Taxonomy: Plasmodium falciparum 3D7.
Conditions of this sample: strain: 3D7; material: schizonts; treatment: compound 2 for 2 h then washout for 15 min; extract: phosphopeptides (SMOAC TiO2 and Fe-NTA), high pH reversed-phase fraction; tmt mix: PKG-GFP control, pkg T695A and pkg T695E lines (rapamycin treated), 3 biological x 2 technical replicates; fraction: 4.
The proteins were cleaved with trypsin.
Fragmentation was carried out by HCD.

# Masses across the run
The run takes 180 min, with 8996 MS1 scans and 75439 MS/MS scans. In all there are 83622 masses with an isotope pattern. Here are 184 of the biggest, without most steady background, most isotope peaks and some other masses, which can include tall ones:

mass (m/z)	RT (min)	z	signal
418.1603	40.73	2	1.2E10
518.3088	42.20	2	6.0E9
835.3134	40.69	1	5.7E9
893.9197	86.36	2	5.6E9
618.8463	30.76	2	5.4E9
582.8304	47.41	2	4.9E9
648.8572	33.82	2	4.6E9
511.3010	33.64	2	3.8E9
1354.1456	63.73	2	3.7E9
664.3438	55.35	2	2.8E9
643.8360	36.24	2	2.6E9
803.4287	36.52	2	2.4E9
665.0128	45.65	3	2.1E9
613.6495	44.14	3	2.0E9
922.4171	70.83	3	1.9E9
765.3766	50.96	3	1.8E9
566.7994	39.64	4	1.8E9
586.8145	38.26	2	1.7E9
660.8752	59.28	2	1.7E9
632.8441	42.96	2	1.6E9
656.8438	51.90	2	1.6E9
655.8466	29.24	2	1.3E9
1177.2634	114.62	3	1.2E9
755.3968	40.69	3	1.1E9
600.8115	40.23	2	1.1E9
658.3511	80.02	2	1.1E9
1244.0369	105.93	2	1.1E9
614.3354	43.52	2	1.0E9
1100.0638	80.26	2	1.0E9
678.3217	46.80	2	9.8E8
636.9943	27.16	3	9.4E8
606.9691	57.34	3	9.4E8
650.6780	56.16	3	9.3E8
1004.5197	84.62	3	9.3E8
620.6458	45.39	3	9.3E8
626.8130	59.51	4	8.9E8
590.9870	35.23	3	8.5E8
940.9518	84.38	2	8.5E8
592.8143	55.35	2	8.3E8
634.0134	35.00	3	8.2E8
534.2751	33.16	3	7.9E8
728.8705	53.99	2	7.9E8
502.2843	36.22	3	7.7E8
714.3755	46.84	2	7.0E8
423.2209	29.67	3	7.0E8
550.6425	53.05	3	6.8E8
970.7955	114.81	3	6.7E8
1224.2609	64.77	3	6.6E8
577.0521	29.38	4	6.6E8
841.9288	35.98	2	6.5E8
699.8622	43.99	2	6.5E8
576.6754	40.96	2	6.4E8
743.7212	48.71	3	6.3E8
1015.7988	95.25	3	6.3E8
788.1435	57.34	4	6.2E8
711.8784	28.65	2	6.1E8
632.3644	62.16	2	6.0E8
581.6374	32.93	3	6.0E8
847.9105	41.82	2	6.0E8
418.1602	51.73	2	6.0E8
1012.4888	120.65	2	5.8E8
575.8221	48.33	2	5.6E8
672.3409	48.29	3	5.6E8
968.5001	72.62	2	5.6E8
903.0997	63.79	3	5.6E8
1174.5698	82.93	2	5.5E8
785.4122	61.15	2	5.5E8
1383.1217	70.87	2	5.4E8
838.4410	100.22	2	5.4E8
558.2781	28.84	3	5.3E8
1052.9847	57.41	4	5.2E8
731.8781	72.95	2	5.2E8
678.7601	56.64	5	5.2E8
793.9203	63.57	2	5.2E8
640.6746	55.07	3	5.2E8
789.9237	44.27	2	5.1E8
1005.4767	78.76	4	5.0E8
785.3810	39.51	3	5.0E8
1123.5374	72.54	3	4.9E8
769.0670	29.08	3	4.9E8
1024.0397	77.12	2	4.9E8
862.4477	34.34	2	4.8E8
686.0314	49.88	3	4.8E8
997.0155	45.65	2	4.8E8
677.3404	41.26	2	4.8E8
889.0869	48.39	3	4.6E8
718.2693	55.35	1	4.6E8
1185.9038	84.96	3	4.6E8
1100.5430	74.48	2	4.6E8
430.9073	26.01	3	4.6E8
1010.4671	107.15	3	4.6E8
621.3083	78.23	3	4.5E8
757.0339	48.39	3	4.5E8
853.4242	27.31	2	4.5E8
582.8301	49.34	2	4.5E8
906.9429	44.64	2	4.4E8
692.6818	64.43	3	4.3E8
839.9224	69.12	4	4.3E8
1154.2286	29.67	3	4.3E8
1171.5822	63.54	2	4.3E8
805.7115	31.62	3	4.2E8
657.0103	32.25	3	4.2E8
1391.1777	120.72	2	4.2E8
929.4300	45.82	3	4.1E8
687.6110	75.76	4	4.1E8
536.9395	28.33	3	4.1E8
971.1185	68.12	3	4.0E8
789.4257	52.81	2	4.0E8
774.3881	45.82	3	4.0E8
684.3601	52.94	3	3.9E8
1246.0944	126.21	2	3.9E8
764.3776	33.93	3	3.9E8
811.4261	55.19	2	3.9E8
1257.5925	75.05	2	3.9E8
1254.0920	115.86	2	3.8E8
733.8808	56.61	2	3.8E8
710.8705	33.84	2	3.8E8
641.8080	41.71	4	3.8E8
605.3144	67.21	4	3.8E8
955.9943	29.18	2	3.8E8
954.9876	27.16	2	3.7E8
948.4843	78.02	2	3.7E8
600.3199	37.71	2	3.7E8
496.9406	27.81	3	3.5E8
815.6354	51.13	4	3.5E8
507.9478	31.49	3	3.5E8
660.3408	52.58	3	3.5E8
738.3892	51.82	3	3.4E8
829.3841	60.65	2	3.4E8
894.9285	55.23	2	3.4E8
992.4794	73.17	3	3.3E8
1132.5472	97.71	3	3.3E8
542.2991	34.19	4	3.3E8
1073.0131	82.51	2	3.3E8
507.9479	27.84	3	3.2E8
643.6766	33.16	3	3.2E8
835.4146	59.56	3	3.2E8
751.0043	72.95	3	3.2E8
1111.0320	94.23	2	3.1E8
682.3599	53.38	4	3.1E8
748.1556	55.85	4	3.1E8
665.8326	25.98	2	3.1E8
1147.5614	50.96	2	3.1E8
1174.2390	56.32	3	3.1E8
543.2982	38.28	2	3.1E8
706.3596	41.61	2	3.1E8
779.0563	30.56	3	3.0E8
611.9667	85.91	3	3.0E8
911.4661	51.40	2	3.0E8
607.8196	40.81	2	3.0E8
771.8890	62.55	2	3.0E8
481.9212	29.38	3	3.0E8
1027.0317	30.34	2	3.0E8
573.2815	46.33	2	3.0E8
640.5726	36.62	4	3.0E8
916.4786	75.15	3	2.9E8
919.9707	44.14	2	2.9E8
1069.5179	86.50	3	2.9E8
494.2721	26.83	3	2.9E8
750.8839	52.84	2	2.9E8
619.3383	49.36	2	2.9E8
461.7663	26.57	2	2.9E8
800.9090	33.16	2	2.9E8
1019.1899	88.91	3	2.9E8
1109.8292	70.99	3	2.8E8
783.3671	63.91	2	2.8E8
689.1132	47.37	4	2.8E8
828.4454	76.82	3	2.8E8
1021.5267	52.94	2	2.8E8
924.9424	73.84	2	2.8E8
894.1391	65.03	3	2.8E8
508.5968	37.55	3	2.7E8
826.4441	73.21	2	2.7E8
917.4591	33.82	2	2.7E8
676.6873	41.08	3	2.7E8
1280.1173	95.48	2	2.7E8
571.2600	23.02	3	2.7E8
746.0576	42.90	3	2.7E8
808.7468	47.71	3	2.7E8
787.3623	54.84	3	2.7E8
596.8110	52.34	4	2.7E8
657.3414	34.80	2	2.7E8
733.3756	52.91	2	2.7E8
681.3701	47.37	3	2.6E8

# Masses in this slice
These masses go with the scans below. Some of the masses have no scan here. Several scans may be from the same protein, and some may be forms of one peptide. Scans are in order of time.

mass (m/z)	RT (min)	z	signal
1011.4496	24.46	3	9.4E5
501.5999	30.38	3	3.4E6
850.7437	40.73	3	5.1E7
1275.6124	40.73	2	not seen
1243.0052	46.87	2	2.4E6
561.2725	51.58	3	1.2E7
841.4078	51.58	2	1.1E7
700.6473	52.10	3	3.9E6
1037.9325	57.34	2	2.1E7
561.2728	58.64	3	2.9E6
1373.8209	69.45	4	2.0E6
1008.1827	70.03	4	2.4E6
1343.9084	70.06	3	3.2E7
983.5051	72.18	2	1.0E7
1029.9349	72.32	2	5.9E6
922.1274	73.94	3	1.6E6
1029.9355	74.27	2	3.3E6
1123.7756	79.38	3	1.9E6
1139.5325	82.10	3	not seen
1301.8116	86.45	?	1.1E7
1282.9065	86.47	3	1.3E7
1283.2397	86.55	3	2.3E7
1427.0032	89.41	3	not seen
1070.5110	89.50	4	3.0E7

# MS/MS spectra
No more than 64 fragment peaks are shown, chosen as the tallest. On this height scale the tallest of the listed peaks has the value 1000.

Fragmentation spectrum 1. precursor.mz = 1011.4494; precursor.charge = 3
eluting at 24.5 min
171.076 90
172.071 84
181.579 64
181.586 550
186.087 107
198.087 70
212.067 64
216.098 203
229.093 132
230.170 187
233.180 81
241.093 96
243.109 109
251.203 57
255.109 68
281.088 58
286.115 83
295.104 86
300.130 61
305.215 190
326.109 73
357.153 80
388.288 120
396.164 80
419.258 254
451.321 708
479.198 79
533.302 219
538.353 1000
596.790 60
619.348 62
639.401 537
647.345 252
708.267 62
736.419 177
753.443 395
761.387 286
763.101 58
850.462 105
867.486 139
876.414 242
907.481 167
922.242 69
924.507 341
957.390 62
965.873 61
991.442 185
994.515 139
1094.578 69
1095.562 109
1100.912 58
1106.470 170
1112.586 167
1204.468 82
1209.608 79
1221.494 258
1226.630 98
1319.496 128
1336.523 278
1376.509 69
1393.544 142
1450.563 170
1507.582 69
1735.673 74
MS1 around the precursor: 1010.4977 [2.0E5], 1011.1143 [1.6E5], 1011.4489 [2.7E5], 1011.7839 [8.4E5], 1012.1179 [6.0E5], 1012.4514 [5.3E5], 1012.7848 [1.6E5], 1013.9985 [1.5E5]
Peak assignments:
internal GN: 172.071
internal AN: 186.087
internal NT-H2O: 198.087
internal NT: 216.098
internal NN: 229.093
internal GAN: 243.109
internal GNN: 286.115
internal GGAN: 300.130
whole tag: 305.215
b1: 419.258
y1: 451.321
b2: 533.302
y2: 538.353
a3: 619.348
y3: 639.401
b3: 647.345
y4-NH3: 736.419
y4: 753.443
b4: 761.387
y5-NH3: 850.462
y5: 867.486
b5: 876.414
y6-NH3: 907.481
y6: 924.507
b6: 991.442
y7-NH3: 994.515
y8-H2O: 1094.578
y8-NH3: 1095.562
b7: 1106.470
y8: 1112.586
b8-NH3: 1204.468
y9-NH3: 1209.608
b8: 1221.494
y9: 1226.630
b9-NH3: 1319.496
b9: 1336.523
b10-NH3: 1376.509
b10: 1393.544
b11: 1450.563
b12: 1507.582
b16: 1735.673
Candidate: [TMTpro]-NNNNDDDDDGGGGGGGANTSGNNTSK[TMTpro]
Match confidence: 99%
Source protein: SNF2 helicase, putative (PF3D7_0624600, C6KT82)

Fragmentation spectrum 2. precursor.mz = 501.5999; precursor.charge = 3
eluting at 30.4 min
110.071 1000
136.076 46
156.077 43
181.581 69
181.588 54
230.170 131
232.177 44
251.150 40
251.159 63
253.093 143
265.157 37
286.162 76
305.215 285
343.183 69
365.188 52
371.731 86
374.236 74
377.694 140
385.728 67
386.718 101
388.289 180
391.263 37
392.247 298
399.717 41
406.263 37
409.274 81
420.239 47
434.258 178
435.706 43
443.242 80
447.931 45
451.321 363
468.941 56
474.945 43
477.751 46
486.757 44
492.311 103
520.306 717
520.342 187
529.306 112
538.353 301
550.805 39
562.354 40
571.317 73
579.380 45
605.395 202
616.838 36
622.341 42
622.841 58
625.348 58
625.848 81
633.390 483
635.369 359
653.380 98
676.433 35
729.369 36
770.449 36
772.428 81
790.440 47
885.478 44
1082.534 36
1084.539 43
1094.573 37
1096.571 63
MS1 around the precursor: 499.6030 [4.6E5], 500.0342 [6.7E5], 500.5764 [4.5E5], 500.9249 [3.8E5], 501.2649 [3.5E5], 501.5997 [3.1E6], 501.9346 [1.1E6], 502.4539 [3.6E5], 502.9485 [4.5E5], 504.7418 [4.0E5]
Peak assignments:
imm. H: 110.071
internal LH: 251.150
internal HD: 253.093
whole tag: 305.215
b4++: 385.728
y4-H3PO4++: 386.718
b1: 392.247
y4++: 435.706
b5++: 443.242
y1: 451.321
precursor-H3PO4+++: 468.941
b6-H3PO4++: 477.751
a2: 492.311
b2: 520.306
y2-H3PO4: 520.342
a3: 605.395
b3: 633.390
y3-H3PO4: 635.369
b4: 770.449
y4-H3PO4: 772.428
b5: 885.478
Candidate: [TMTpro]-SQLHDS[Phospho]K[TMTpro]
Match confidence: 99%
Source protein: SNF2 helicase, putative (PF3D7_0624600, C6KT82)

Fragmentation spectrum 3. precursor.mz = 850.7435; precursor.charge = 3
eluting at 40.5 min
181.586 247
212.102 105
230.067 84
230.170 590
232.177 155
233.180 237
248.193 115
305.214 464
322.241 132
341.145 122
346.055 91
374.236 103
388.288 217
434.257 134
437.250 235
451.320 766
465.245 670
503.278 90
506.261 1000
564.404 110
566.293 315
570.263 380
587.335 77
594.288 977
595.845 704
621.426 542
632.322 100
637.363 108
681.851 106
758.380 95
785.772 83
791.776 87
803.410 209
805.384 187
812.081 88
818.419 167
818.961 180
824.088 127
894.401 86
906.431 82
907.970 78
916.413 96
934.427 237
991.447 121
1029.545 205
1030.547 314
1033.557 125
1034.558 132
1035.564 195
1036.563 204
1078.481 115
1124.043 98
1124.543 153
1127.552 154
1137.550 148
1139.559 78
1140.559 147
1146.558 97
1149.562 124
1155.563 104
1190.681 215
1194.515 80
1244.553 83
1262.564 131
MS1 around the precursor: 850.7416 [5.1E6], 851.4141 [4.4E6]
Peak assignments:
internal PN: 212.102
whole tag: 305.214
internal EPN: 341.145
a1: 437.250
y1: 451.320
b1: 465.245
y2: 564.404
a2: 566.293
internal PSRND: 570.263
y8-NH3++: 587.335
b2: 594.288
y8++: 595.845
y3: 621.426
y9-H3PO4++: 637.363
b4: 805.384
a5: 906.431
b5-H2O: 916.413
b5: 934.427
b6: 991.447
b7: 1078.481
y8: 1190.681
b9-H3PO4: 1262.564
Candidate: [TMTpro]-C[Carbamidomethyl]EPNEGSTT[Phospho]PSRNDGIK[TMTpro]
Match confidence: 95%
Source protein: SNF2 helicase, putative (PF3D7_0624600, C6KT82)

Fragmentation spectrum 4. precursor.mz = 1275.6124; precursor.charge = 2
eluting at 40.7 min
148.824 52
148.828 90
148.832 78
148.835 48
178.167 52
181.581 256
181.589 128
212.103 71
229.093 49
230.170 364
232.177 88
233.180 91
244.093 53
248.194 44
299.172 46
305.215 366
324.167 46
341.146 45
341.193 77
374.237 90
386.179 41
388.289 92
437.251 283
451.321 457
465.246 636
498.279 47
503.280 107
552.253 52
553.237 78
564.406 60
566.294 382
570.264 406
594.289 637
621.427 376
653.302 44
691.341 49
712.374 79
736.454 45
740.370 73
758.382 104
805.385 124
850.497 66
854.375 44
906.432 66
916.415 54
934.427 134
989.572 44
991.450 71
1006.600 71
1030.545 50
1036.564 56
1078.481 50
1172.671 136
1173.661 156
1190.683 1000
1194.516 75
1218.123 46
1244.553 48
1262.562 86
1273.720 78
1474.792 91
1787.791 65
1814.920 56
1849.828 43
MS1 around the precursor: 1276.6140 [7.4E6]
The same neutral mass as scan 3, in a different charge state and at about the same time. The peaks in common include scan 3's b4, b5, b6, b7, y1, y2, y3 and y8.
Peak assignments:
internal PN: 212.103
internal NE: 244.093
whole tag: 305.215
internal EPN: 341.146
internal PSR: 341.193
internal RND: 386.179
a1: 437.251
y1: 451.321
b1: 465.246
y2: 564.406
a2: 566.294
internal PSRND: 570.264
b2: 594.289
y3: 621.427
b3: 691.341
y4: 736.454
b4: 805.385
y5: 850.497
a5: 906.432
b5-H2O: 916.415
b5: 934.427
y6-NH3: 989.572
b6: 991.450
y6: 1006.600
b7: 1078.481
y8-H2O: 1172.671
y8-NH3: 1173.661
y8: 1190.683
b9-H3PO4: 1262.562
y9-H3PO4: 1273.720
Candidate: [TMTpro]-C[Carbamidomethyl]EPNEGSTT[Phospho]PSRNDGIK[TMTpro]
Match confidence: 95%
Source protein: SNF2 helicase, putative (PF3D7_0624600, C6KT82)

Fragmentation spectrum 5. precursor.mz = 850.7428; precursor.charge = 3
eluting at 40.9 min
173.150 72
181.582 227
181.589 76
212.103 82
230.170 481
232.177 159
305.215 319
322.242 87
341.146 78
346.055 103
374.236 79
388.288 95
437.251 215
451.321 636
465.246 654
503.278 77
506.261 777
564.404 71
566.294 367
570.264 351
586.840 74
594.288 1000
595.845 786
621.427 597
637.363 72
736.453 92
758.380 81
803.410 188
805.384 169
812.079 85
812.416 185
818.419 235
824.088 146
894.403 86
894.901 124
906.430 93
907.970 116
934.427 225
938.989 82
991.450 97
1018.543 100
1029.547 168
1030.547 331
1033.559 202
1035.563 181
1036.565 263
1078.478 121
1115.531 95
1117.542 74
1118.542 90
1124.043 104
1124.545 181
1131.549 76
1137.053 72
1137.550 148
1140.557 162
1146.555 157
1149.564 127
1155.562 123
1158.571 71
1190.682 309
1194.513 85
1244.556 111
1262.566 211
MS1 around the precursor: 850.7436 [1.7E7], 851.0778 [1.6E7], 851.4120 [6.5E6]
The same precursor as scan 3 and at about the same time. The peaks in common include that scan's b5, b6, b7, y1, y2, y3, y8 and y8++.
Peak assignments:
internal PN: 212.103
whole tag: 305.215
internal EPN: 341.146
a1: 437.251
y1: 451.321
b1: 465.246
y2: 564.404
a2: 566.294
internal PSRND: 570.264
y8-H2O++: 586.840
b2: 594.288
y8++: 595.845
y3: 621.427
y9-H3PO4++: 637.363
y4: 736.453
b4: 805.384
a5: 906.430
b5: 934.427
b6: 991.450
b7: 1078.478
y8: 1190.682
b9-H3PO4: 1262.566
Candidate: [TMTpro]-C[Carbamidomethyl]EPNEGSTT[Phospho]PSRNDGIK[TMTpro]
Match confidence: 95%
Source protein: SNF2 helicase, putative (PF3D7_0624600, C6KT82)

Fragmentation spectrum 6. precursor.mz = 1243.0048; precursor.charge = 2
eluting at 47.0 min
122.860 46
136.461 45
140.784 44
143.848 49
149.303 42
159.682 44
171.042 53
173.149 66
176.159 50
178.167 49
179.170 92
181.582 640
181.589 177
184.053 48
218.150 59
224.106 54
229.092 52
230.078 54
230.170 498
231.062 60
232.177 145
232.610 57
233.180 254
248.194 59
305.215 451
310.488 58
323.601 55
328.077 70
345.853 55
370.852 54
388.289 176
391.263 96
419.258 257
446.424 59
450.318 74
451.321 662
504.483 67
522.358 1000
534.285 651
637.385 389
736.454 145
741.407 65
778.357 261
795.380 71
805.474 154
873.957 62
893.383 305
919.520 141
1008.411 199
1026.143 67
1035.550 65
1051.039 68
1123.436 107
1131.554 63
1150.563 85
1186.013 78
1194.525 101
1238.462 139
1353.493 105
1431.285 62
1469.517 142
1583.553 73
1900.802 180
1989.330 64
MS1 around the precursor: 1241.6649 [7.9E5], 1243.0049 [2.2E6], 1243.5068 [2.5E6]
Peak assignments:
internal DN: 230.078
internal DD: 231.062
whole tag: 305.215
a1: 391.263
b1: 419.258
y1: 451.321
y2: 522.358
b2: 534.285
y3: 637.385
y4: 736.454
b4: 778.357
y5-H3PO4: 805.474
b5: 893.383
y6-H3PO4: 919.520
b6: 1008.411
b7: 1123.436
b8: 1238.462
b9: 1353.493
Candidate: [TMTpro]-NDEDDDDDDDNS[Phospho]VDAK[TMTpro]
Match confidence: 99%
Source protein: SNF2 helicase, putative (PF3D7_0624600, C6KT82)

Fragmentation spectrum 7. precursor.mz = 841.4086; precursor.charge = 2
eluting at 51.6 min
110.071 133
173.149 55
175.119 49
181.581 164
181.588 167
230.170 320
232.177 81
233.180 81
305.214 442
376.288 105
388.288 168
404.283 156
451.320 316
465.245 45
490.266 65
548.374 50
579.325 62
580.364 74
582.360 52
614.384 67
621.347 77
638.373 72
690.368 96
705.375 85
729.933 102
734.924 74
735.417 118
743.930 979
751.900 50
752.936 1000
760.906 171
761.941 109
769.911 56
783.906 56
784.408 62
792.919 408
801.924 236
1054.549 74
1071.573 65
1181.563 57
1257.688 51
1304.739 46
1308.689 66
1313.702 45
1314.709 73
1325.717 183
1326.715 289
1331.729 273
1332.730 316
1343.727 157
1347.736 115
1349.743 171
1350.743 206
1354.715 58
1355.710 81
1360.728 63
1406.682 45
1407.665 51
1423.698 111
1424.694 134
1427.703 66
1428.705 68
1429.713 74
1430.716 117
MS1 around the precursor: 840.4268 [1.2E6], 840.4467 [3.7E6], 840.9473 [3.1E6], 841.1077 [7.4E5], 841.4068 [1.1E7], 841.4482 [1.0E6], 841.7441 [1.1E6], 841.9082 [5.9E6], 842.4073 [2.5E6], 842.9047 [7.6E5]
Peak assignments:
whole tag: 305.214
a1: 376.288
b1: 404.283
y1: 451.320
y2: 582.360
b4: 705.375
Candidate: [TMTpro]-VGEDS[Phospho]NNMK[TMTpro]
Match confidence: 90%
Source protein: SNF2 helicase, putative (PF3D7_0624600, C6KT82)

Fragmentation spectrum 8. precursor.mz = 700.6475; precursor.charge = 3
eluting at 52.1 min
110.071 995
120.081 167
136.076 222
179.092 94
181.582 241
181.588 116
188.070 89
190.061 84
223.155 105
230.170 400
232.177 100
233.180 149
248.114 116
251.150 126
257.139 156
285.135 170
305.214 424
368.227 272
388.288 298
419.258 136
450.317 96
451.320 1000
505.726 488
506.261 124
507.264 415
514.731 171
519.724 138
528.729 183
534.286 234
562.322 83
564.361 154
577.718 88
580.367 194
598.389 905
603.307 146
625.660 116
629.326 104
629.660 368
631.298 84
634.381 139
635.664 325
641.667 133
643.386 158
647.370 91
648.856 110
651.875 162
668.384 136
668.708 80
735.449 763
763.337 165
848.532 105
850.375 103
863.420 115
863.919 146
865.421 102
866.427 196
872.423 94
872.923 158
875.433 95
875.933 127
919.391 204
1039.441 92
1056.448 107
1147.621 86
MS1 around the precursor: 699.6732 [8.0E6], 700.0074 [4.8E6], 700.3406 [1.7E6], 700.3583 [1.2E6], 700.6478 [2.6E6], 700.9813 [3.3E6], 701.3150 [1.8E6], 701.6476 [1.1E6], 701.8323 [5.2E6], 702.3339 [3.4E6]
Peak assignments:
imm. H: 110.071
imm. F: 120.081
whole tag: 305.214
y3++: 368.227
b1: 419.258
y1: 451.320
b2: 534.286
b7-H3PO4++: 577.718
y2: 598.389
b3-H3PO4: 603.307
y3: 735.449
b4-H3PO4: 763.337
y4: 848.532
b5-H3PO4: 850.375
Candidate: [TMTpro]-NDS[Phospho]C[Carbamidomethyl]SS[Phospho]HIHFK[TMTpro]
Match confidence: 85%
Competing matches: [TMTpro]-NDSC[Carbamidomethyl]S[Phospho]S[Phospho]HIHFK[TMTpro] (10%)
Same sequence; the site is what is uncertain.
Source protein: SNF2 helicase, putative (PF3D7_0624600, C6KT82)

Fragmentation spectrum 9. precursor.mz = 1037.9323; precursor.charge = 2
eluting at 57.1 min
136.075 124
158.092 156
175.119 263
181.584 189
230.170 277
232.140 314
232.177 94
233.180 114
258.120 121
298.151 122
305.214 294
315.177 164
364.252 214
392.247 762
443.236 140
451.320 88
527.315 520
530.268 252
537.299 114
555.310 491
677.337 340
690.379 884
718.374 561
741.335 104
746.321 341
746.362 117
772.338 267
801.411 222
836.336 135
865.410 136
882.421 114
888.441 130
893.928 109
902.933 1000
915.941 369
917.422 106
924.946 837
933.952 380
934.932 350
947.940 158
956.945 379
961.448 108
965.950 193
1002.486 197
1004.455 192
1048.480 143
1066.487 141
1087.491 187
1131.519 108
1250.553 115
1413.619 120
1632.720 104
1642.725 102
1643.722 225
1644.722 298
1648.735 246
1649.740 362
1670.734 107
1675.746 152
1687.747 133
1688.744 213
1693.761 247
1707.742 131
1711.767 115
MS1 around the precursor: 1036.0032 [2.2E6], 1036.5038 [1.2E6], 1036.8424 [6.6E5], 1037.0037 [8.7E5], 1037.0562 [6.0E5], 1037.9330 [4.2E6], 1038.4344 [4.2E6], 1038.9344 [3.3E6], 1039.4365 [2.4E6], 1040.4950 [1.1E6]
Peak assignments:
imm. Y: 136.075
y1-NH3: 158.092
y1: 175.119
y2: 232.140
whole tag: 305.214
y3-CH4SO: 315.177
a1: 364.252
b1: 392.247
y4-CH4SO: 443.236
a2: 527.315
y5-CH4SO: 530.268
b2-H2O: 537.299
b2: 555.310
y6-CH4SO: 677.337
a3: 690.379
b3: 718.374
y6: 741.335
b4-CH4SO: 801.411
b4: 865.410
b5-CH4SO: 888.441
b6-CH4SO: 1002.486
b6-H2O: 1048.480
b6: 1066.487
Candidate: [TMTpro]-SYYM[Oxidation]SNTS[Phospho]FSQM[Oxidation]GR
Match confidence: 75%
Competing matches: [TMTpro]-SYYM[Oxidation]SNT[Phospho]SFSQM[Oxidation]GR (10%); [TMTpro]-SYYM[Oxidation]S[Phospho]NTSFSQM[Oxidation]GR (10%)
Same sequence; the site is what is uncertain.
Source protein: SNF2 helicase, putative (PF3D7_0624600, C6KT82)

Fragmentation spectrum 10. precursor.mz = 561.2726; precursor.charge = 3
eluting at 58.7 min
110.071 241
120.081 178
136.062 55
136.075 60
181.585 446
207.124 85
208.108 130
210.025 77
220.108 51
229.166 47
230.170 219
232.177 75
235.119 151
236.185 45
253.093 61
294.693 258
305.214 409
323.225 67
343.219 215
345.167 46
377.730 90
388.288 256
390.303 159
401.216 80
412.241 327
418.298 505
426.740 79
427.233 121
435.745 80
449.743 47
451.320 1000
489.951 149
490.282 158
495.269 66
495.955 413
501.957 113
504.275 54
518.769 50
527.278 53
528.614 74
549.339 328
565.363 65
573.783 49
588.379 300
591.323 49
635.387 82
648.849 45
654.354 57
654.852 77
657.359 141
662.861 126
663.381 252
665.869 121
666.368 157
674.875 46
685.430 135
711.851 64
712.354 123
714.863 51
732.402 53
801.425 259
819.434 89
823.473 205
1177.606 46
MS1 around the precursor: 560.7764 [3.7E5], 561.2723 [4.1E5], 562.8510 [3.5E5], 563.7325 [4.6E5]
Peak assignments:
imm. H: 110.071
y2++: 294.693
whole tag: 305.214
y3++: 343.219
y4-H3PO4++: 377.730
a1: 390.303
b1: 418.298
y1: 451.320
precursor-H3PO4+++: 528.614
b2: 549.339
y2: 588.379
a3: 635.387
b3: 663.381
y3: 685.430
b4-H3PO4: 732.402
Candidate: [TMTpro]-IMNS[Phospho]S[Phospho]PHK[TMTpro]
Match confidence: 99%
Source protein: SNF2 helicase, putative (PF3D7_0624600, C6KT82)

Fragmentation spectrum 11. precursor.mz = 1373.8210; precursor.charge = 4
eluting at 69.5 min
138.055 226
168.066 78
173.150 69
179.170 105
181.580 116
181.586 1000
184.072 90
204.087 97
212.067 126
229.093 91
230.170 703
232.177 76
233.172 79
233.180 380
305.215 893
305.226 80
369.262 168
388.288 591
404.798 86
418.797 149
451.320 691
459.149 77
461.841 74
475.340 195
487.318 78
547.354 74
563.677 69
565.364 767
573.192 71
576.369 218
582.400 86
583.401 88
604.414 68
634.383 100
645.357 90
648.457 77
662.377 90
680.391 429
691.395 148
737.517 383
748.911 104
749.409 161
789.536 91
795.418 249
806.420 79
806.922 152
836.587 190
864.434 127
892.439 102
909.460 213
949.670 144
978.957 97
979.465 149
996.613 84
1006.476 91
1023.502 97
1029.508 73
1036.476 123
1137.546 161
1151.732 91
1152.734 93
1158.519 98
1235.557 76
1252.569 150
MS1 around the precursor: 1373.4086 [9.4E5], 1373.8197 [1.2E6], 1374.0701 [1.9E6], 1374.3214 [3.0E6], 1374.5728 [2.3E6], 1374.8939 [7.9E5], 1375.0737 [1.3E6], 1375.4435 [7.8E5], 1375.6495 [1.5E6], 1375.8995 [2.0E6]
Peak assignments:
internal NN: 229.093
whole tag: 305.215
b1++: 369.262
b2++: 418.797
y1: 451.320
internal NDDN: 459.149
b3++: 475.340
y2-H2O: 547.354
y2: 565.364
b5++: 576.369
y3-H2O: 662.377
y3: 680.391
b7++: 691.395
b1: 737.517
b8++: 748.911
b8++ isotope: 749.409
y4: 795.418
b9++: 806.420
b9++ isotope: 806.922
b2: 836.587
y5-NH3: 892.439
y5: 909.460
b3: 949.670
b12++: 978.957
b12++ isotope: 979.465
y6-NH3: 1006.476
y6: 1023.502
b13++: 1036.476
y7: 1137.546
b5: 1151.732
b5 isotope: 1152.734
y8-NH3: 1235.557
y8: 1252.569
Candidate: [TMTpro]-K[TMTpro]VISDDDDDDDDDENS[Phospho]NDDNK[TMTpro]S[Phospho]EDNNNDDNNNDDNK[TMTpro]
Match confidence: 90%
Source protein: SNF2 helicase, putative (PF3D7_0624600, C6KT82)

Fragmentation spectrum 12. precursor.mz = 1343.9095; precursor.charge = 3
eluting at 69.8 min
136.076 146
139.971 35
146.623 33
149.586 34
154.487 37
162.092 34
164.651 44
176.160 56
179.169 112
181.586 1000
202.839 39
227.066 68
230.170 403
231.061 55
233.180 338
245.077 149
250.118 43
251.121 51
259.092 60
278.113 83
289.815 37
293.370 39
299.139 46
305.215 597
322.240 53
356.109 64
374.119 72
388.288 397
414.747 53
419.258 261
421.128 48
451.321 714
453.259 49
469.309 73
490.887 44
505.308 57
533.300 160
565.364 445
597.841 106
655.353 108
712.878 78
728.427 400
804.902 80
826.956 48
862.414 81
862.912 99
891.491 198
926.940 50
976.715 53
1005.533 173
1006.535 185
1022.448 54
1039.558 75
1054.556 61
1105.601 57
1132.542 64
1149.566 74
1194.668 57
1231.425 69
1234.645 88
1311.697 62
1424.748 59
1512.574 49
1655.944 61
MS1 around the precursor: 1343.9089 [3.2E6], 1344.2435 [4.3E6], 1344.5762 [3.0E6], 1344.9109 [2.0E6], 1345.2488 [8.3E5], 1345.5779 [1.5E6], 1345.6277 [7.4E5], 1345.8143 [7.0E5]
Peak assignments:
imm. Y: 136.076
whole tag: 305.215
internal DEE-H2O: 356.109
internal DEE: 374.119
b1: 419.258
y1: 451.321
a2: 505.308
b2: 533.300
y2: 565.364
b5++: 597.841
b6++: 655.353
y3: 728.427
y4: 891.491
y5: 1005.533
y5 isotope: 1006.535
b5: 1194.668
Candidate: [TMTpro]-NNK[TMTpro]NDDNS[Phospho]DDEDDDEEEDEVNYYNK[TMTpro]
Match confidence: 90%
Source protein: SNF2 helicase, putative (PF3D7_0624600, C6KT82)

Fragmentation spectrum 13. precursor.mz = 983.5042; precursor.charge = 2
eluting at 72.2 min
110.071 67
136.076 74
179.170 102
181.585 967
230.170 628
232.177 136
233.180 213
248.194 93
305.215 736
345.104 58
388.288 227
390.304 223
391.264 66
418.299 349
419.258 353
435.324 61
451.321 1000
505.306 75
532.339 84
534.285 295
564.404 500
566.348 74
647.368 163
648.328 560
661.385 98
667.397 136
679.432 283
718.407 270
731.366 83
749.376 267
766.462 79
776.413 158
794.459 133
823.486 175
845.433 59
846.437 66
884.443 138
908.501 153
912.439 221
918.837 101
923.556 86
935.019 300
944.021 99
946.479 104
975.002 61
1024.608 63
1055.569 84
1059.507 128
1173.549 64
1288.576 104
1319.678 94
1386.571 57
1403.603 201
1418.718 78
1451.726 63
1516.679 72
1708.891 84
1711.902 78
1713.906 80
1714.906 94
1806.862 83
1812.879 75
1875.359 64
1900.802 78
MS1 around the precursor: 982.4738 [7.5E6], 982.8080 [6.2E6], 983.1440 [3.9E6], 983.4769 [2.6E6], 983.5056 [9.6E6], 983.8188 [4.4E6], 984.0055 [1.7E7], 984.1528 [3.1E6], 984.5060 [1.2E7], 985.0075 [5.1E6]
Peak assignments:
whole tag: 305.215
a1: 390.304
b1: 418.299
y1: 451.321
b2: 532.339
y2: 566.348
b3: 661.385
y3: 667.397
y4: 766.462
b4: 776.413
y5: 823.486
b5-H3PO4: 845.433
b6-H3PO4: 946.479
precursor-NH3++: 975.002
Candidate: [TMTpro]-INEDS[Phospho]TVGVTDK[TMTpro]
Match confidence: 85%
Competing matches: [TMTpro]-INEDST[Phospho]VGVTDK[TMTpro] (10%)
Same sequence; the site is what is uncertain.
Source protein: SNF2 helicase, putative (PF3D7_0624600, C6KT82)

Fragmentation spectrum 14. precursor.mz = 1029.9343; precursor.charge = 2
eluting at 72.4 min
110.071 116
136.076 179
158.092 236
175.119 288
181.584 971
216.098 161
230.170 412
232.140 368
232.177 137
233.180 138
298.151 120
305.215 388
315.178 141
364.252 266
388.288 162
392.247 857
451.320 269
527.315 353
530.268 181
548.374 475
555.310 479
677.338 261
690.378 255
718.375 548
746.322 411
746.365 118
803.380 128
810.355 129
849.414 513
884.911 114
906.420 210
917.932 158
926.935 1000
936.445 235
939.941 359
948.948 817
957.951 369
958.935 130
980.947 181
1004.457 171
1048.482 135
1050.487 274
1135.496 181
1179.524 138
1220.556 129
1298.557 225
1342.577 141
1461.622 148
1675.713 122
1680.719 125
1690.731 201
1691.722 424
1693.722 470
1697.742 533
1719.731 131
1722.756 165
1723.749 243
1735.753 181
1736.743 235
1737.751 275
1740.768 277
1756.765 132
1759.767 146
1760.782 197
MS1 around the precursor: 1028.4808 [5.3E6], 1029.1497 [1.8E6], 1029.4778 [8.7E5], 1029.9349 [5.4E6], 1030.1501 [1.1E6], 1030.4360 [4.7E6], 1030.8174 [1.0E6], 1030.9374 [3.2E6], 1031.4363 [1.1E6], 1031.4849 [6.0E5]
Peak assignments:
imm. Y: 136.076
y1-NH3: 158.092
y1: 175.119
y2: 232.140
whole tag: 305.215
y3-CH4SO: 315.178
a1: 364.252
b1: 392.247
a2: 527.315
y5-CH4SO: 530.268
b2: 555.310
y6-CH4SO: 677.338
a3: 690.378
b3: 718.375
y7-H3PO4: 810.355
b4: 849.414
b5: 936.445
precursor-H3PO4++: 980.947
b6: 1050.487
b8-H3PO4: 1220.556
Candidate: [TMTpro]-SYYMSNTS[Phospho]FSQM[Oxidation]GR
Match confidence: 50%
Competing matches: [TMTpro]-SYYMSNTSFS[Phospho]QM[Oxidation]GR (45%)
Same sequence; the site is what is uncertain.
Source protein: SNF2 helicase, putative (PF3D7_0624600, C6KT82)

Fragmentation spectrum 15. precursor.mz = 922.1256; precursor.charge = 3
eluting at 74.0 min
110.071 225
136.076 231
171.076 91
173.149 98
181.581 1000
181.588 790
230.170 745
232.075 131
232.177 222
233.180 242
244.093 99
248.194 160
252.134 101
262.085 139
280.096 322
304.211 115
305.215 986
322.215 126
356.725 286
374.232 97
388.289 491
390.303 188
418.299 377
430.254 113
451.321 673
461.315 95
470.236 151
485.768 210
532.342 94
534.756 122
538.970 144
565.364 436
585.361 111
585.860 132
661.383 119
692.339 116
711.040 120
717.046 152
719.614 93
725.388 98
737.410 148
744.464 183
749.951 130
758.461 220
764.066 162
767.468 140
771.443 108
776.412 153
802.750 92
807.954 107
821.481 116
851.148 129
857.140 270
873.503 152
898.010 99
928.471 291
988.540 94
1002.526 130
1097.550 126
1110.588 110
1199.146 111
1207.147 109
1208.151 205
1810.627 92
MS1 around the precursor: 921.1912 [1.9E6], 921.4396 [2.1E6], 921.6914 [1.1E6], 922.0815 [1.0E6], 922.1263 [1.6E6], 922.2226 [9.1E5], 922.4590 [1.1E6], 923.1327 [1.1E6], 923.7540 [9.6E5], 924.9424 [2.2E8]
Compared with scan 13, the neutral mass is about 798.36 Da heavier. The peaks in common include that scan's b1, b2, b3, b4 and y1.
Peak assignments:
whole tag: 305.215
a1: 390.303
b1: 418.299
y1: 451.321
b2: 532.342
y2: 565.364
y5++: 585.361
y5++ isotope: 585.860
b3: 661.383
y4: 737.410
y9++: 771.443
b4: 776.412
Candidate: [TMTpro]-INEDS[Phospho]T[Phospho]VGVTDK[TMTpro]GDNK[TMTpro]
Match confidence: 95%
Source protein: SNF2 helicase, putative (PF3D7_0624600, C6KT82)

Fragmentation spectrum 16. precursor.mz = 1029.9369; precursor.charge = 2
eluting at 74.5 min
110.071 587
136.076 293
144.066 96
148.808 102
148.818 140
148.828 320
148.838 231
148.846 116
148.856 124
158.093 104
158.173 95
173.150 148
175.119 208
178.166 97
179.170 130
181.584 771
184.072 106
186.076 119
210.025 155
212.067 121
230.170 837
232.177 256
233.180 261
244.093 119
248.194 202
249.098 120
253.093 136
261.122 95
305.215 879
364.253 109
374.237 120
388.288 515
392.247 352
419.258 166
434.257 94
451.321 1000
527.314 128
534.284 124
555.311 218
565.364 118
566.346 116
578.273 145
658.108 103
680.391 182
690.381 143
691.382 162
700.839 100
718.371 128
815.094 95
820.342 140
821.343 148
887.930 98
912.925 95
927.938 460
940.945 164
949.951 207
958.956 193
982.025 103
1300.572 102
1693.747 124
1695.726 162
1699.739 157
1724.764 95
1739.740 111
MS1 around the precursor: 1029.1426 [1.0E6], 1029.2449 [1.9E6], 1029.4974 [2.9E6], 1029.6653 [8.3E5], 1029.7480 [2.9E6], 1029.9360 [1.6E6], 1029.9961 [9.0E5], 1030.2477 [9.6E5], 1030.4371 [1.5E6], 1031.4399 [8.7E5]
Peak assignments:
imm. Y: 136.076
y1-NH3: 158.093
y1: 175.119
whole tag: 305.215
a1: 364.253
b1: 392.247
a2: 527.314
b2: 555.311
y5: 578.273
a3: 690.381
b3: 718.371
Candidate: [TMTpro]-SYYM[Oxidation]S[Phospho]NTSFSQMGR
Match confidence: 55%
Competing matches: [TMTpro]-SYYM[Oxidation]SNTS[Phospho]FSQMGR (15%); [TMTpro]-SYYM[Oxidation]SNT[Phospho]SFSQMGR (15%)
Same sequence; the site is what is uncertain.
Source protein: SNF2 helicase, putative (PF3D7_0624600, C6KT82)

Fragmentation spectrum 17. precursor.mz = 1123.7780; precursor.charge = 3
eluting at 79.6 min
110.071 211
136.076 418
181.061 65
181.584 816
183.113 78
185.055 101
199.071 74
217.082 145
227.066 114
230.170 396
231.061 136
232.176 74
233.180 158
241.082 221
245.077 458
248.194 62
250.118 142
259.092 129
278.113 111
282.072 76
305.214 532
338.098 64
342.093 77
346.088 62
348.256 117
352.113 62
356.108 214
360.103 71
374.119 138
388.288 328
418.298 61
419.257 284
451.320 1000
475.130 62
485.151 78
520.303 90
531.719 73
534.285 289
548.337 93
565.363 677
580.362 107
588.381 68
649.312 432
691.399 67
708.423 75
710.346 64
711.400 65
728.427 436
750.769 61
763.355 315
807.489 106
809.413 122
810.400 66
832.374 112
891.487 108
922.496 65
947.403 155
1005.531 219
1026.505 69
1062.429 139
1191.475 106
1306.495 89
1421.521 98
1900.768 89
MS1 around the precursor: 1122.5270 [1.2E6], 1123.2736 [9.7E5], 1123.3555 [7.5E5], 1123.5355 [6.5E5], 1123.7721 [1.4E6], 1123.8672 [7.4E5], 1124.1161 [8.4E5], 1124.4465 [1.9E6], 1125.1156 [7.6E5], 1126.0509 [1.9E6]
Compared with scan 12, the neutral mass is about 660.39 Da lighter. Shared peaks include that scan's b1, y1, y2, y3, y4 and y5. Moved by the same mass: that scan's b5 to 534.285 (b2 here).
Peak assignments:
imm. Y: 136.076
internal DE-CO: 217.082
internal DE-H2O: 227.066
internal DD: 231.061
internal EE-H2O: 241.082
internal DE: 245.077
internal NY-CO: 250.118
internal EE: 259.092
internal NY: 278.113
whole tag: 305.214
internal DDE-H2O: 342.093
internal DDD: 346.088
internal DEE-H2O: 356.108
internal DDE: 360.103
internal DEE: 374.119
b1: 419.257
y1: 451.320
internal DDED: 475.130
b2: 534.285
y2-NH3: 548.337
y2: 565.363
b3: 649.312
y3-NH3: 711.400
y3: 728.427
b4: 763.355
b5-H3PO4: 832.374
y4: 891.487
b6-H3PO4: 947.403
y5: 1005.531
b7-H3PO4: 1062.429
b8-H3PO4: 1191.475
b9-H3PO4: 1306.495
b10-H3PO4: 1421.521
Candidate: [TMTpro]-NDDNS[Phospho]DDEDDDEEEDEVNYYNK[TMTpro]
Match confidence: 99%
Source protein: SNF2 helicase, putative (PF3D7_0624600, C6KT82)

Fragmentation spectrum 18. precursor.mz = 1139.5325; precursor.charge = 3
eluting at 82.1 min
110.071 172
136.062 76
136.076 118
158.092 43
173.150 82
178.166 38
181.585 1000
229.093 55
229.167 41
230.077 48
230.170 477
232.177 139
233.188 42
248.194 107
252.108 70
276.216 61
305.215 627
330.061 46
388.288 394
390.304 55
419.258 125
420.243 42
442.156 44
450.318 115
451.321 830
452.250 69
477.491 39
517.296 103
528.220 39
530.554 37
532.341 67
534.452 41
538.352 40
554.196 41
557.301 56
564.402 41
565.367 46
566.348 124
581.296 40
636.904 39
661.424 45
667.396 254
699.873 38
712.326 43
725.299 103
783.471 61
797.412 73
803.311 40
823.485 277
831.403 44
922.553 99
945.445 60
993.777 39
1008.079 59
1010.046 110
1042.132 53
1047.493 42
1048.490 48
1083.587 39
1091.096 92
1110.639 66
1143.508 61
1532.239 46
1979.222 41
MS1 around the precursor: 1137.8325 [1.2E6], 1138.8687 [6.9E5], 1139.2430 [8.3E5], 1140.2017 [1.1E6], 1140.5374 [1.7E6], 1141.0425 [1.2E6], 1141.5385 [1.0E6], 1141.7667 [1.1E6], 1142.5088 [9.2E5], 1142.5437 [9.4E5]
Against scan 13, the neutral mass is about 1450.58 Da heavier. The peaks in common include that scan's y1, y2, y3 and y5.
Peak assignments:
whole tag: 305.215
y1: 451.321
b1: 452.250
b2-CH4SO: 517.296
y2: 566.348
b2: 581.296
internal DK[TMTpro]I: 661.424
y3: 667.396
b3: 712.326
y5: 823.485
y6: 922.553
b12-H3PO4++: 1047.493
y8: 1110.639
Candidate: [TMTpro]-M[Oxidation]EMS[Phospho]NNT[Phospho]DK[TMTpro]INEDSTVGVTDK[TMTpro]
Match confidence: 85%
Competing matches: [TMTpro]-M[Oxidation]EMS[Phospho]NNTDK[TMTpro]INEDS[Phospho]TVGVTDK[TMTpro] (5%)
Same sequence; the site is what is uncertain.
Source protein: SNF2 helicase, putative (PF3D7_0624600, C6KT82)

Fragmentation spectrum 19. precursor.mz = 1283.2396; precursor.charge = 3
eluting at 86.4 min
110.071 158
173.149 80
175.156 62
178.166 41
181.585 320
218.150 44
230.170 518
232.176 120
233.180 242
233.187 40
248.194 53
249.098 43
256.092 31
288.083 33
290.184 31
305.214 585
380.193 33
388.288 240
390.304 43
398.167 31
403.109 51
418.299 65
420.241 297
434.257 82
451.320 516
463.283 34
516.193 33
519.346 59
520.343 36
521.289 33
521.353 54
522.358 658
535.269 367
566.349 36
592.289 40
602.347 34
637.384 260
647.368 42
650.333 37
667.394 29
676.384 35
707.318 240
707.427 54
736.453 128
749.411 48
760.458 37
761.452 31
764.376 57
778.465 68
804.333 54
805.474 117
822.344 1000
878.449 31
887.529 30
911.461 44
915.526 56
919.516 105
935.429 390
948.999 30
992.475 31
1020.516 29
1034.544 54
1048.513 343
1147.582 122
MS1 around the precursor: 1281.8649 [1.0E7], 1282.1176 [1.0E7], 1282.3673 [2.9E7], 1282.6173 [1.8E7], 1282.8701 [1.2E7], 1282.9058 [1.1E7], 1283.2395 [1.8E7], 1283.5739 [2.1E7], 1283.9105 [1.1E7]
Peak assignments:
internal DGD: 288.083
whole tag: 305.214
internal DGDD: 403.109
b1: 420.241
y1: 451.320
internal SK[TMTpro]: 520.343
y2: 522.358
b2: 535.269
b3: 592.289
y3: 637.384
b4: 707.318
y4: 736.453
internal SK[TMTpro]ND: 749.411
b5-H2O: 804.333
y5-H3PO4: 805.474
b5: 822.344
y6-H3PO4: 919.516
b6: 935.429
a7: 1020.516
y7-H3PO4: 1034.544
b7: 1048.513
b8: 1147.582
Candidate: [TMTpro]-DDGDDILVSK[TMTpro]NDEDDDDDDDNS[Phospho]VDAK[TMTpro] with an M+1 precursor
Match confidence: 90%
Competing matches: [TMTpro]-DDGDDILVSK[TMTpro]N[Deamidated]DEDDDDDDDNS[Phospho]VDAK[TMTpro] (10%)
The extra dalton could be deamidation or an isotope peak.
Source protein: SNF2 helicase, putative (PF3D7_0624600, C6KT82)

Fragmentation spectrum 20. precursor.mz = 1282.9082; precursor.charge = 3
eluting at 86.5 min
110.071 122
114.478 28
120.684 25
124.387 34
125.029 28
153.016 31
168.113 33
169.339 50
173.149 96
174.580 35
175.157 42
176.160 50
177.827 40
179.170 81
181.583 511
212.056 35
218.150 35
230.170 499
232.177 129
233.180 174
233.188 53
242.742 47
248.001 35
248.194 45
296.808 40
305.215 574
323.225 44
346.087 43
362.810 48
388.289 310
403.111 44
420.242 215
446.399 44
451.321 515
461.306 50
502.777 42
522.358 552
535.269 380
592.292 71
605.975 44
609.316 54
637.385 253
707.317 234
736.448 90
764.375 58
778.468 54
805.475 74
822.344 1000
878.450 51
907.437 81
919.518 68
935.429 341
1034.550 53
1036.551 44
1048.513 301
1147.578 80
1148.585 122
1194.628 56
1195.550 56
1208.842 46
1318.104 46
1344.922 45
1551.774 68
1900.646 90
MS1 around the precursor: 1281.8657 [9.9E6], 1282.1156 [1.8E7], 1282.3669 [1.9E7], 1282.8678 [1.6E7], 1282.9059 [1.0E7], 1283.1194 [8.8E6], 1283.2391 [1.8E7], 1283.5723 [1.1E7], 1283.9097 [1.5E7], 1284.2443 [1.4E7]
Against scan 6, this peptide measures about 1361.71 Da heavier. The peaks in common include that scan's y1, y2, y3 and y4.
Peak assignments:
whole tag: 305.215
internal DDD: 346.087
internal DGDD: 403.111
b1: 420.242
y1: 451.321
y2: 522.358
b2: 535.269
b3: 592.292
y3: 637.385
b4: 707.317
y4: 736.448
y5-H3PO4: 805.475
b5: 822.344
a6: 907.437
y6-H3PO4: 919.518
b6: 935.429
y7-H3PO4: 1034.550
b7: 1048.513
b8: 1147.578
Candidate: [TMTpro]-DDGDDILVSK[TMTpro]NDEDDDDDDDNS[Phospho]VDAK[TMTpro]
Match confidence: 99%
Source protein: SNF2 helicase, putative (PF3D7_0624600, C6KT82)

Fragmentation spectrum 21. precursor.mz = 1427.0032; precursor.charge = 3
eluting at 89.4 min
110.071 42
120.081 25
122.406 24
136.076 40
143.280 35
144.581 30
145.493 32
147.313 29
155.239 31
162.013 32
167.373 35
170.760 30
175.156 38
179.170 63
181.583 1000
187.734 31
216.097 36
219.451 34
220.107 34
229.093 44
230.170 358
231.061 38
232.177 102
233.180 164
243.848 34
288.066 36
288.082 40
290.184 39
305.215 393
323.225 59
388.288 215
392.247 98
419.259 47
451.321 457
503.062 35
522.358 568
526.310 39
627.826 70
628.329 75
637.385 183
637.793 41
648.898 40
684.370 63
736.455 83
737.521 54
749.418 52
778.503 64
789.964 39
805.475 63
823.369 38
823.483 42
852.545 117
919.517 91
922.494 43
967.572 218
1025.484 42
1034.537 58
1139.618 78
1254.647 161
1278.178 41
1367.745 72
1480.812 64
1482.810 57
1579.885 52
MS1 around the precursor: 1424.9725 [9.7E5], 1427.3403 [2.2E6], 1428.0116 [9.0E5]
Against scan 20, this peptide measures about 432.29 Da heavier. The peaks in common include scan 20's y1, y2, y3 and y4. Moved by the same mass: that scan's b1 to 852.545 (b2 here), b2 to 967.572 (b3 here), b4 to 1139.618 (b5 here), b5 to 1254.647 (b6 here), b7 to 1480.812 (b8 here).
Peak assignments:
internal DDG: 288.082
whole tag: 305.215
y1: 451.321
y2: 522.358
b6++: 627.826
b6++ isotope: 628.329
y3: 637.385
b7++: 684.370
y4: 736.455
b1: 737.521
internal SK[TMTpro]ND: 749.418
y5-H3PO4: 805.475
b2: 852.545
y6-H3PO4: 919.517
b3: 967.572
y7-H3PO4: 1034.537
b5: 1139.618
b6: 1254.647
b15-NH3++: 1278.178
b8: 1480.812
b9: 1579.885
Candidate: [TMTpro]-K[TMTpro]DDGDDILVSK[TMTpro]NDEDDDDDDDNS[Phospho]VDAK[TMTpro]
Match confidence: 95%
Source protein: SNF2 helicase, putative (PF3D7_0624600, C6KT82)

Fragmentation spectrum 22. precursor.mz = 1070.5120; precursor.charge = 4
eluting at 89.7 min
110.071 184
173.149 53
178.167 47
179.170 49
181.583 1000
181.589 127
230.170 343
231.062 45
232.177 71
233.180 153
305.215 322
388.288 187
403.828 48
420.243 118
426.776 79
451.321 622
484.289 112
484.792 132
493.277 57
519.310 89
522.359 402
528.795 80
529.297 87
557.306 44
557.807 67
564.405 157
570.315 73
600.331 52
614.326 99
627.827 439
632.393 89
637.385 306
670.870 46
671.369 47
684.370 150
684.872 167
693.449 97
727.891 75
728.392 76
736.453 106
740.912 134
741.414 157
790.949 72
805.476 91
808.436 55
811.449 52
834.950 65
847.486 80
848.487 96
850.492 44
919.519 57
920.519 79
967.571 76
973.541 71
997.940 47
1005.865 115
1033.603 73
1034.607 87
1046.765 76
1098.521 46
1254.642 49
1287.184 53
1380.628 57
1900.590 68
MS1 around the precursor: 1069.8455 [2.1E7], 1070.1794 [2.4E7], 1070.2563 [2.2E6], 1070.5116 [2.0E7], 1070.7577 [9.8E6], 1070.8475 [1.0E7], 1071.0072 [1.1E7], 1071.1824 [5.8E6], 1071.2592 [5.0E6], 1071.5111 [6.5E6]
The same neutral mass as scan 21, at another charge and at about the same time. Recurring here: that scan's b3, b6, b6++, b7++, y1, y2, y3 and y4.
Peak assignments:
whole tag: 305.215
b2++: 426.776
y1: 451.321
b3++: 484.289
b3++ isotope: 484.792
y2: 522.359
b5++: 570.315
b6++: 627.827
y3: 637.385
b7++: 684.370
b7++ isotope: 684.872
y4: 736.453
b8++: 740.912
b8++ isotope: 741.414
y5-H3PO4: 805.476
y6-H3PO4: 919.519
b3: 967.571
b6: 1254.642
Candidate: [TMTpro]-K[TMTpro]DDGDDILVSK[TMTpro]NDEDDDDDDDNS[Phospho]VDAK[TMTpro]
Match confidence: 85%
Source protein: SNF2 helicase, putative (PF3D7_0624600, C6KT82)

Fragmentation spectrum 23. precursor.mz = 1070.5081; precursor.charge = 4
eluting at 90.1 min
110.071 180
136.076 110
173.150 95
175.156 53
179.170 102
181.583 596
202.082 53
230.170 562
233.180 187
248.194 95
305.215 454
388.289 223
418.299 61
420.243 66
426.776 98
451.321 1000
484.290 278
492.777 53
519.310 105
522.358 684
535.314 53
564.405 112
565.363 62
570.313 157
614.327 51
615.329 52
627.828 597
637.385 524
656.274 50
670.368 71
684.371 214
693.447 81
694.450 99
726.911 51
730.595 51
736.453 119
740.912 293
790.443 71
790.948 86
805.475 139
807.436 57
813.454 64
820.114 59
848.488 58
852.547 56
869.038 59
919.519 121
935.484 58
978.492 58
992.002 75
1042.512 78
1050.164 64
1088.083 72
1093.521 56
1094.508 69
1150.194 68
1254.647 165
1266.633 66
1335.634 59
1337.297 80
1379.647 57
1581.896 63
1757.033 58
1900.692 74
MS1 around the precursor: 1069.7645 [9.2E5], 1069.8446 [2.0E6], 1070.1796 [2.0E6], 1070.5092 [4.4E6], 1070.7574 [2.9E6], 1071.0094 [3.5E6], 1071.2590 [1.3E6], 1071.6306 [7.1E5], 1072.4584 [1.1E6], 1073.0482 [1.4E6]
The same neutral mass as scan 21, in a different charge state. Shared peaks include that scan's b2, b6, b6++, b7++, y1, y2, y3 and y4.
Peak assignments:
whole tag: 305.215
b2++: 426.776
y1: 451.321
b3++: 484.290
y2: 522.358
b5++: 570.313
b6++: 627.828
y3: 637.385
b7++: 684.371
y4: 736.453
b8++: 740.912
b9++: 790.443
b9++ isotope: 790.948
y5-H3PO4: 805.475
b2: 852.547
y6-H3PO4: 919.519
b6: 1254.647
Candidate: [TMTpro]-K[TMTpro]DDGDDILVSK[TMTpro]NDEDDDDDDDNS[Phospho]VDAK[TMTpro]
Match confidence: 99%
Source protein: SNF2 helicase, putative (PF3D7_0624600, C6KT82)

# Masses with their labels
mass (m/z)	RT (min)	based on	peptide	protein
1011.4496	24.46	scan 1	[TMTpro]-NNNNDDDDDGGGGGGGANTSGNNTSK[TMTpro]	SNF2 helicase, putative (C6KT82)
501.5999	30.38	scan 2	[TMTpro]-SQLHDS[Phospho]K[TMTpro]	SNF2 helicase, putative (C6KT82)
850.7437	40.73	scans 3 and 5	[TMTpro]-C[Carbamidomethyl]EPNEGSTT[Phospho]PSRNDGIK[TMTpro]	SNF2 helicase, putative (C6KT82)
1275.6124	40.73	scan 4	[TMTpro]-C[Carbamidomethyl]EPNEGSTT[Phospho]PSRNDGIK[TMTpro]	SNF2 helicase, putative (C6KT82)
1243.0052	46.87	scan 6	[TMTpro]-NDEDDDDDDDNS[Phospho]VDAK[TMTpro]	SNF2 helicase, putative (C6KT82)
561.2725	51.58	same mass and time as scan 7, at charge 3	[TMTpro]-VGEDS[Phospho]NNMK[TMTpro]	SNF2 helicase, putative (C6KT82)
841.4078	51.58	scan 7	[TMTpro]-VGEDS[Phospho]NNMK[TMTpro]	SNF2 helicase, putative (C6KT82)
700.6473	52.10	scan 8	[TMTpro]-NDS[Phospho]C[Carbamidomethyl]SS[Phospho]HIHFK[TMTpro] (site uncertain)	SNF2 helicase, putative (C6KT82)
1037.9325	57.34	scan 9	[TMTpro]-SYYM[Oxidation]SNTS[Phospho]FSQM[Oxidation]GR (site uncertain)	SNF2 helicase, putative (C6KT82)
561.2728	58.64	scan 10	[TMTpro]-IMNS[Phospho]S[Phospho]PHK[TMTpro]	SNF2 helicase, putative (C6KT82)
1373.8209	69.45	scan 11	[TMTpro]-K[TMTpro]VISDDDDDDDDDENS[Phospho]NDDNK[TMTpro]S[Phospho]EDNNNDDNNNDDNK[TMTpro]	SNF2 helicase, putative (C6KT82)
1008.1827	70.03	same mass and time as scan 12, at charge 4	[TMTpro]-NNK[TMTpro]NDDNS[Phospho]DDEDDDEEEDEVNYYNK[TMTpro]	SNF2 helicase, putative (C6KT82)
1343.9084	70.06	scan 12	[TMTpro]-NNK[TMTpro]NDDNS[Phospho]DDEDDDEEEDEVNYYNK[TMTpro]	SNF2 helicase, putative (C6KT82)
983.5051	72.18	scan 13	[TMTpro]-INEDS[Phospho]TVGVTDK[TMTpro] (site uncertain)	SNF2 helicase, putative (C6KT82)
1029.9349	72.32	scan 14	[TMTpro]-SYYMSNTS[Phospho]FSQM[Oxidation]GR (site uncertain)	SNF2 helicase, putative (C6KT82)
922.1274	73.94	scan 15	[TMTpro]-INEDS[Phospho]T[Phospho]VGVTDK[TMTpro]GDNK[TMTpro]	SNF2 helicase, putative (C6KT82)
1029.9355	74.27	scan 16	[TMTpro]-SYYM[Oxidation]S[Phospho]NTSFSQMGR (site uncertain)	SNF2 helicase, putative (C6KT82)
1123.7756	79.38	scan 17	[TMTpro]-NDDNS[Phospho]DDEDDDEEEDEVNYYNK[TMTpro]	SNF2 helicase, putative (C6KT82)
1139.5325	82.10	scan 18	[TMTpro]-M[Oxidation]EMS[Phospho]NNT[Phospho]DK[TMTpro]INEDSTVGVTDK[TMTpro] (site uncertain)	SNF2 helicase, putative (C6KT82)
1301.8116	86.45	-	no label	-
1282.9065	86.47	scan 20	[TMTpro]-DDGDDILVSK[TMTpro]NDEDDDDDDDNS[Phospho]VDAK[TMTpro]	SNF2 helicase, putative (C6KT82)
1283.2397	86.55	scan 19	[TMTpro]-DDGDDILVSK[TMTpro]NDEDDDDDDDNS[Phospho]VDAK[TMTpro] with an M+1 precursor	SNF2 helicase, putative (C6KT82)
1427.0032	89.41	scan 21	[TMTpro]-K[TMTpro]DDGDDILVSK[TMTpro]NDEDDDDDDDNS[Phospho]VDAK[TMTpro]	SNF2 helicase, putative (C6KT82)
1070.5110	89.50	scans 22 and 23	[TMTpro]-K[TMTpro]DDGDDILVSK[TMTpro]NDEDDDDDDDNS[Phospho]VDAK[TMTpro]	SNF2 helicase, putative (C6KT82)

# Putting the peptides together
- Scans 1, 2, 3, 4, 5, 6, 7, 8, 9, 10, 11, 12, 13, 14, 15, 16, 17, 18, 19, 20, 21, 22 and 23: 16 peptides of SNF2 helicase, putative (PF3D7_0624600, C6KT82). These scans cover residues 552-577, 861-885, 892-927, 979-1003, 1305-1331, 1593-1599, 1730-1743, 1755-1765, 1768-1776, 1787-1794 and 1799-1815 of its 2719 residues.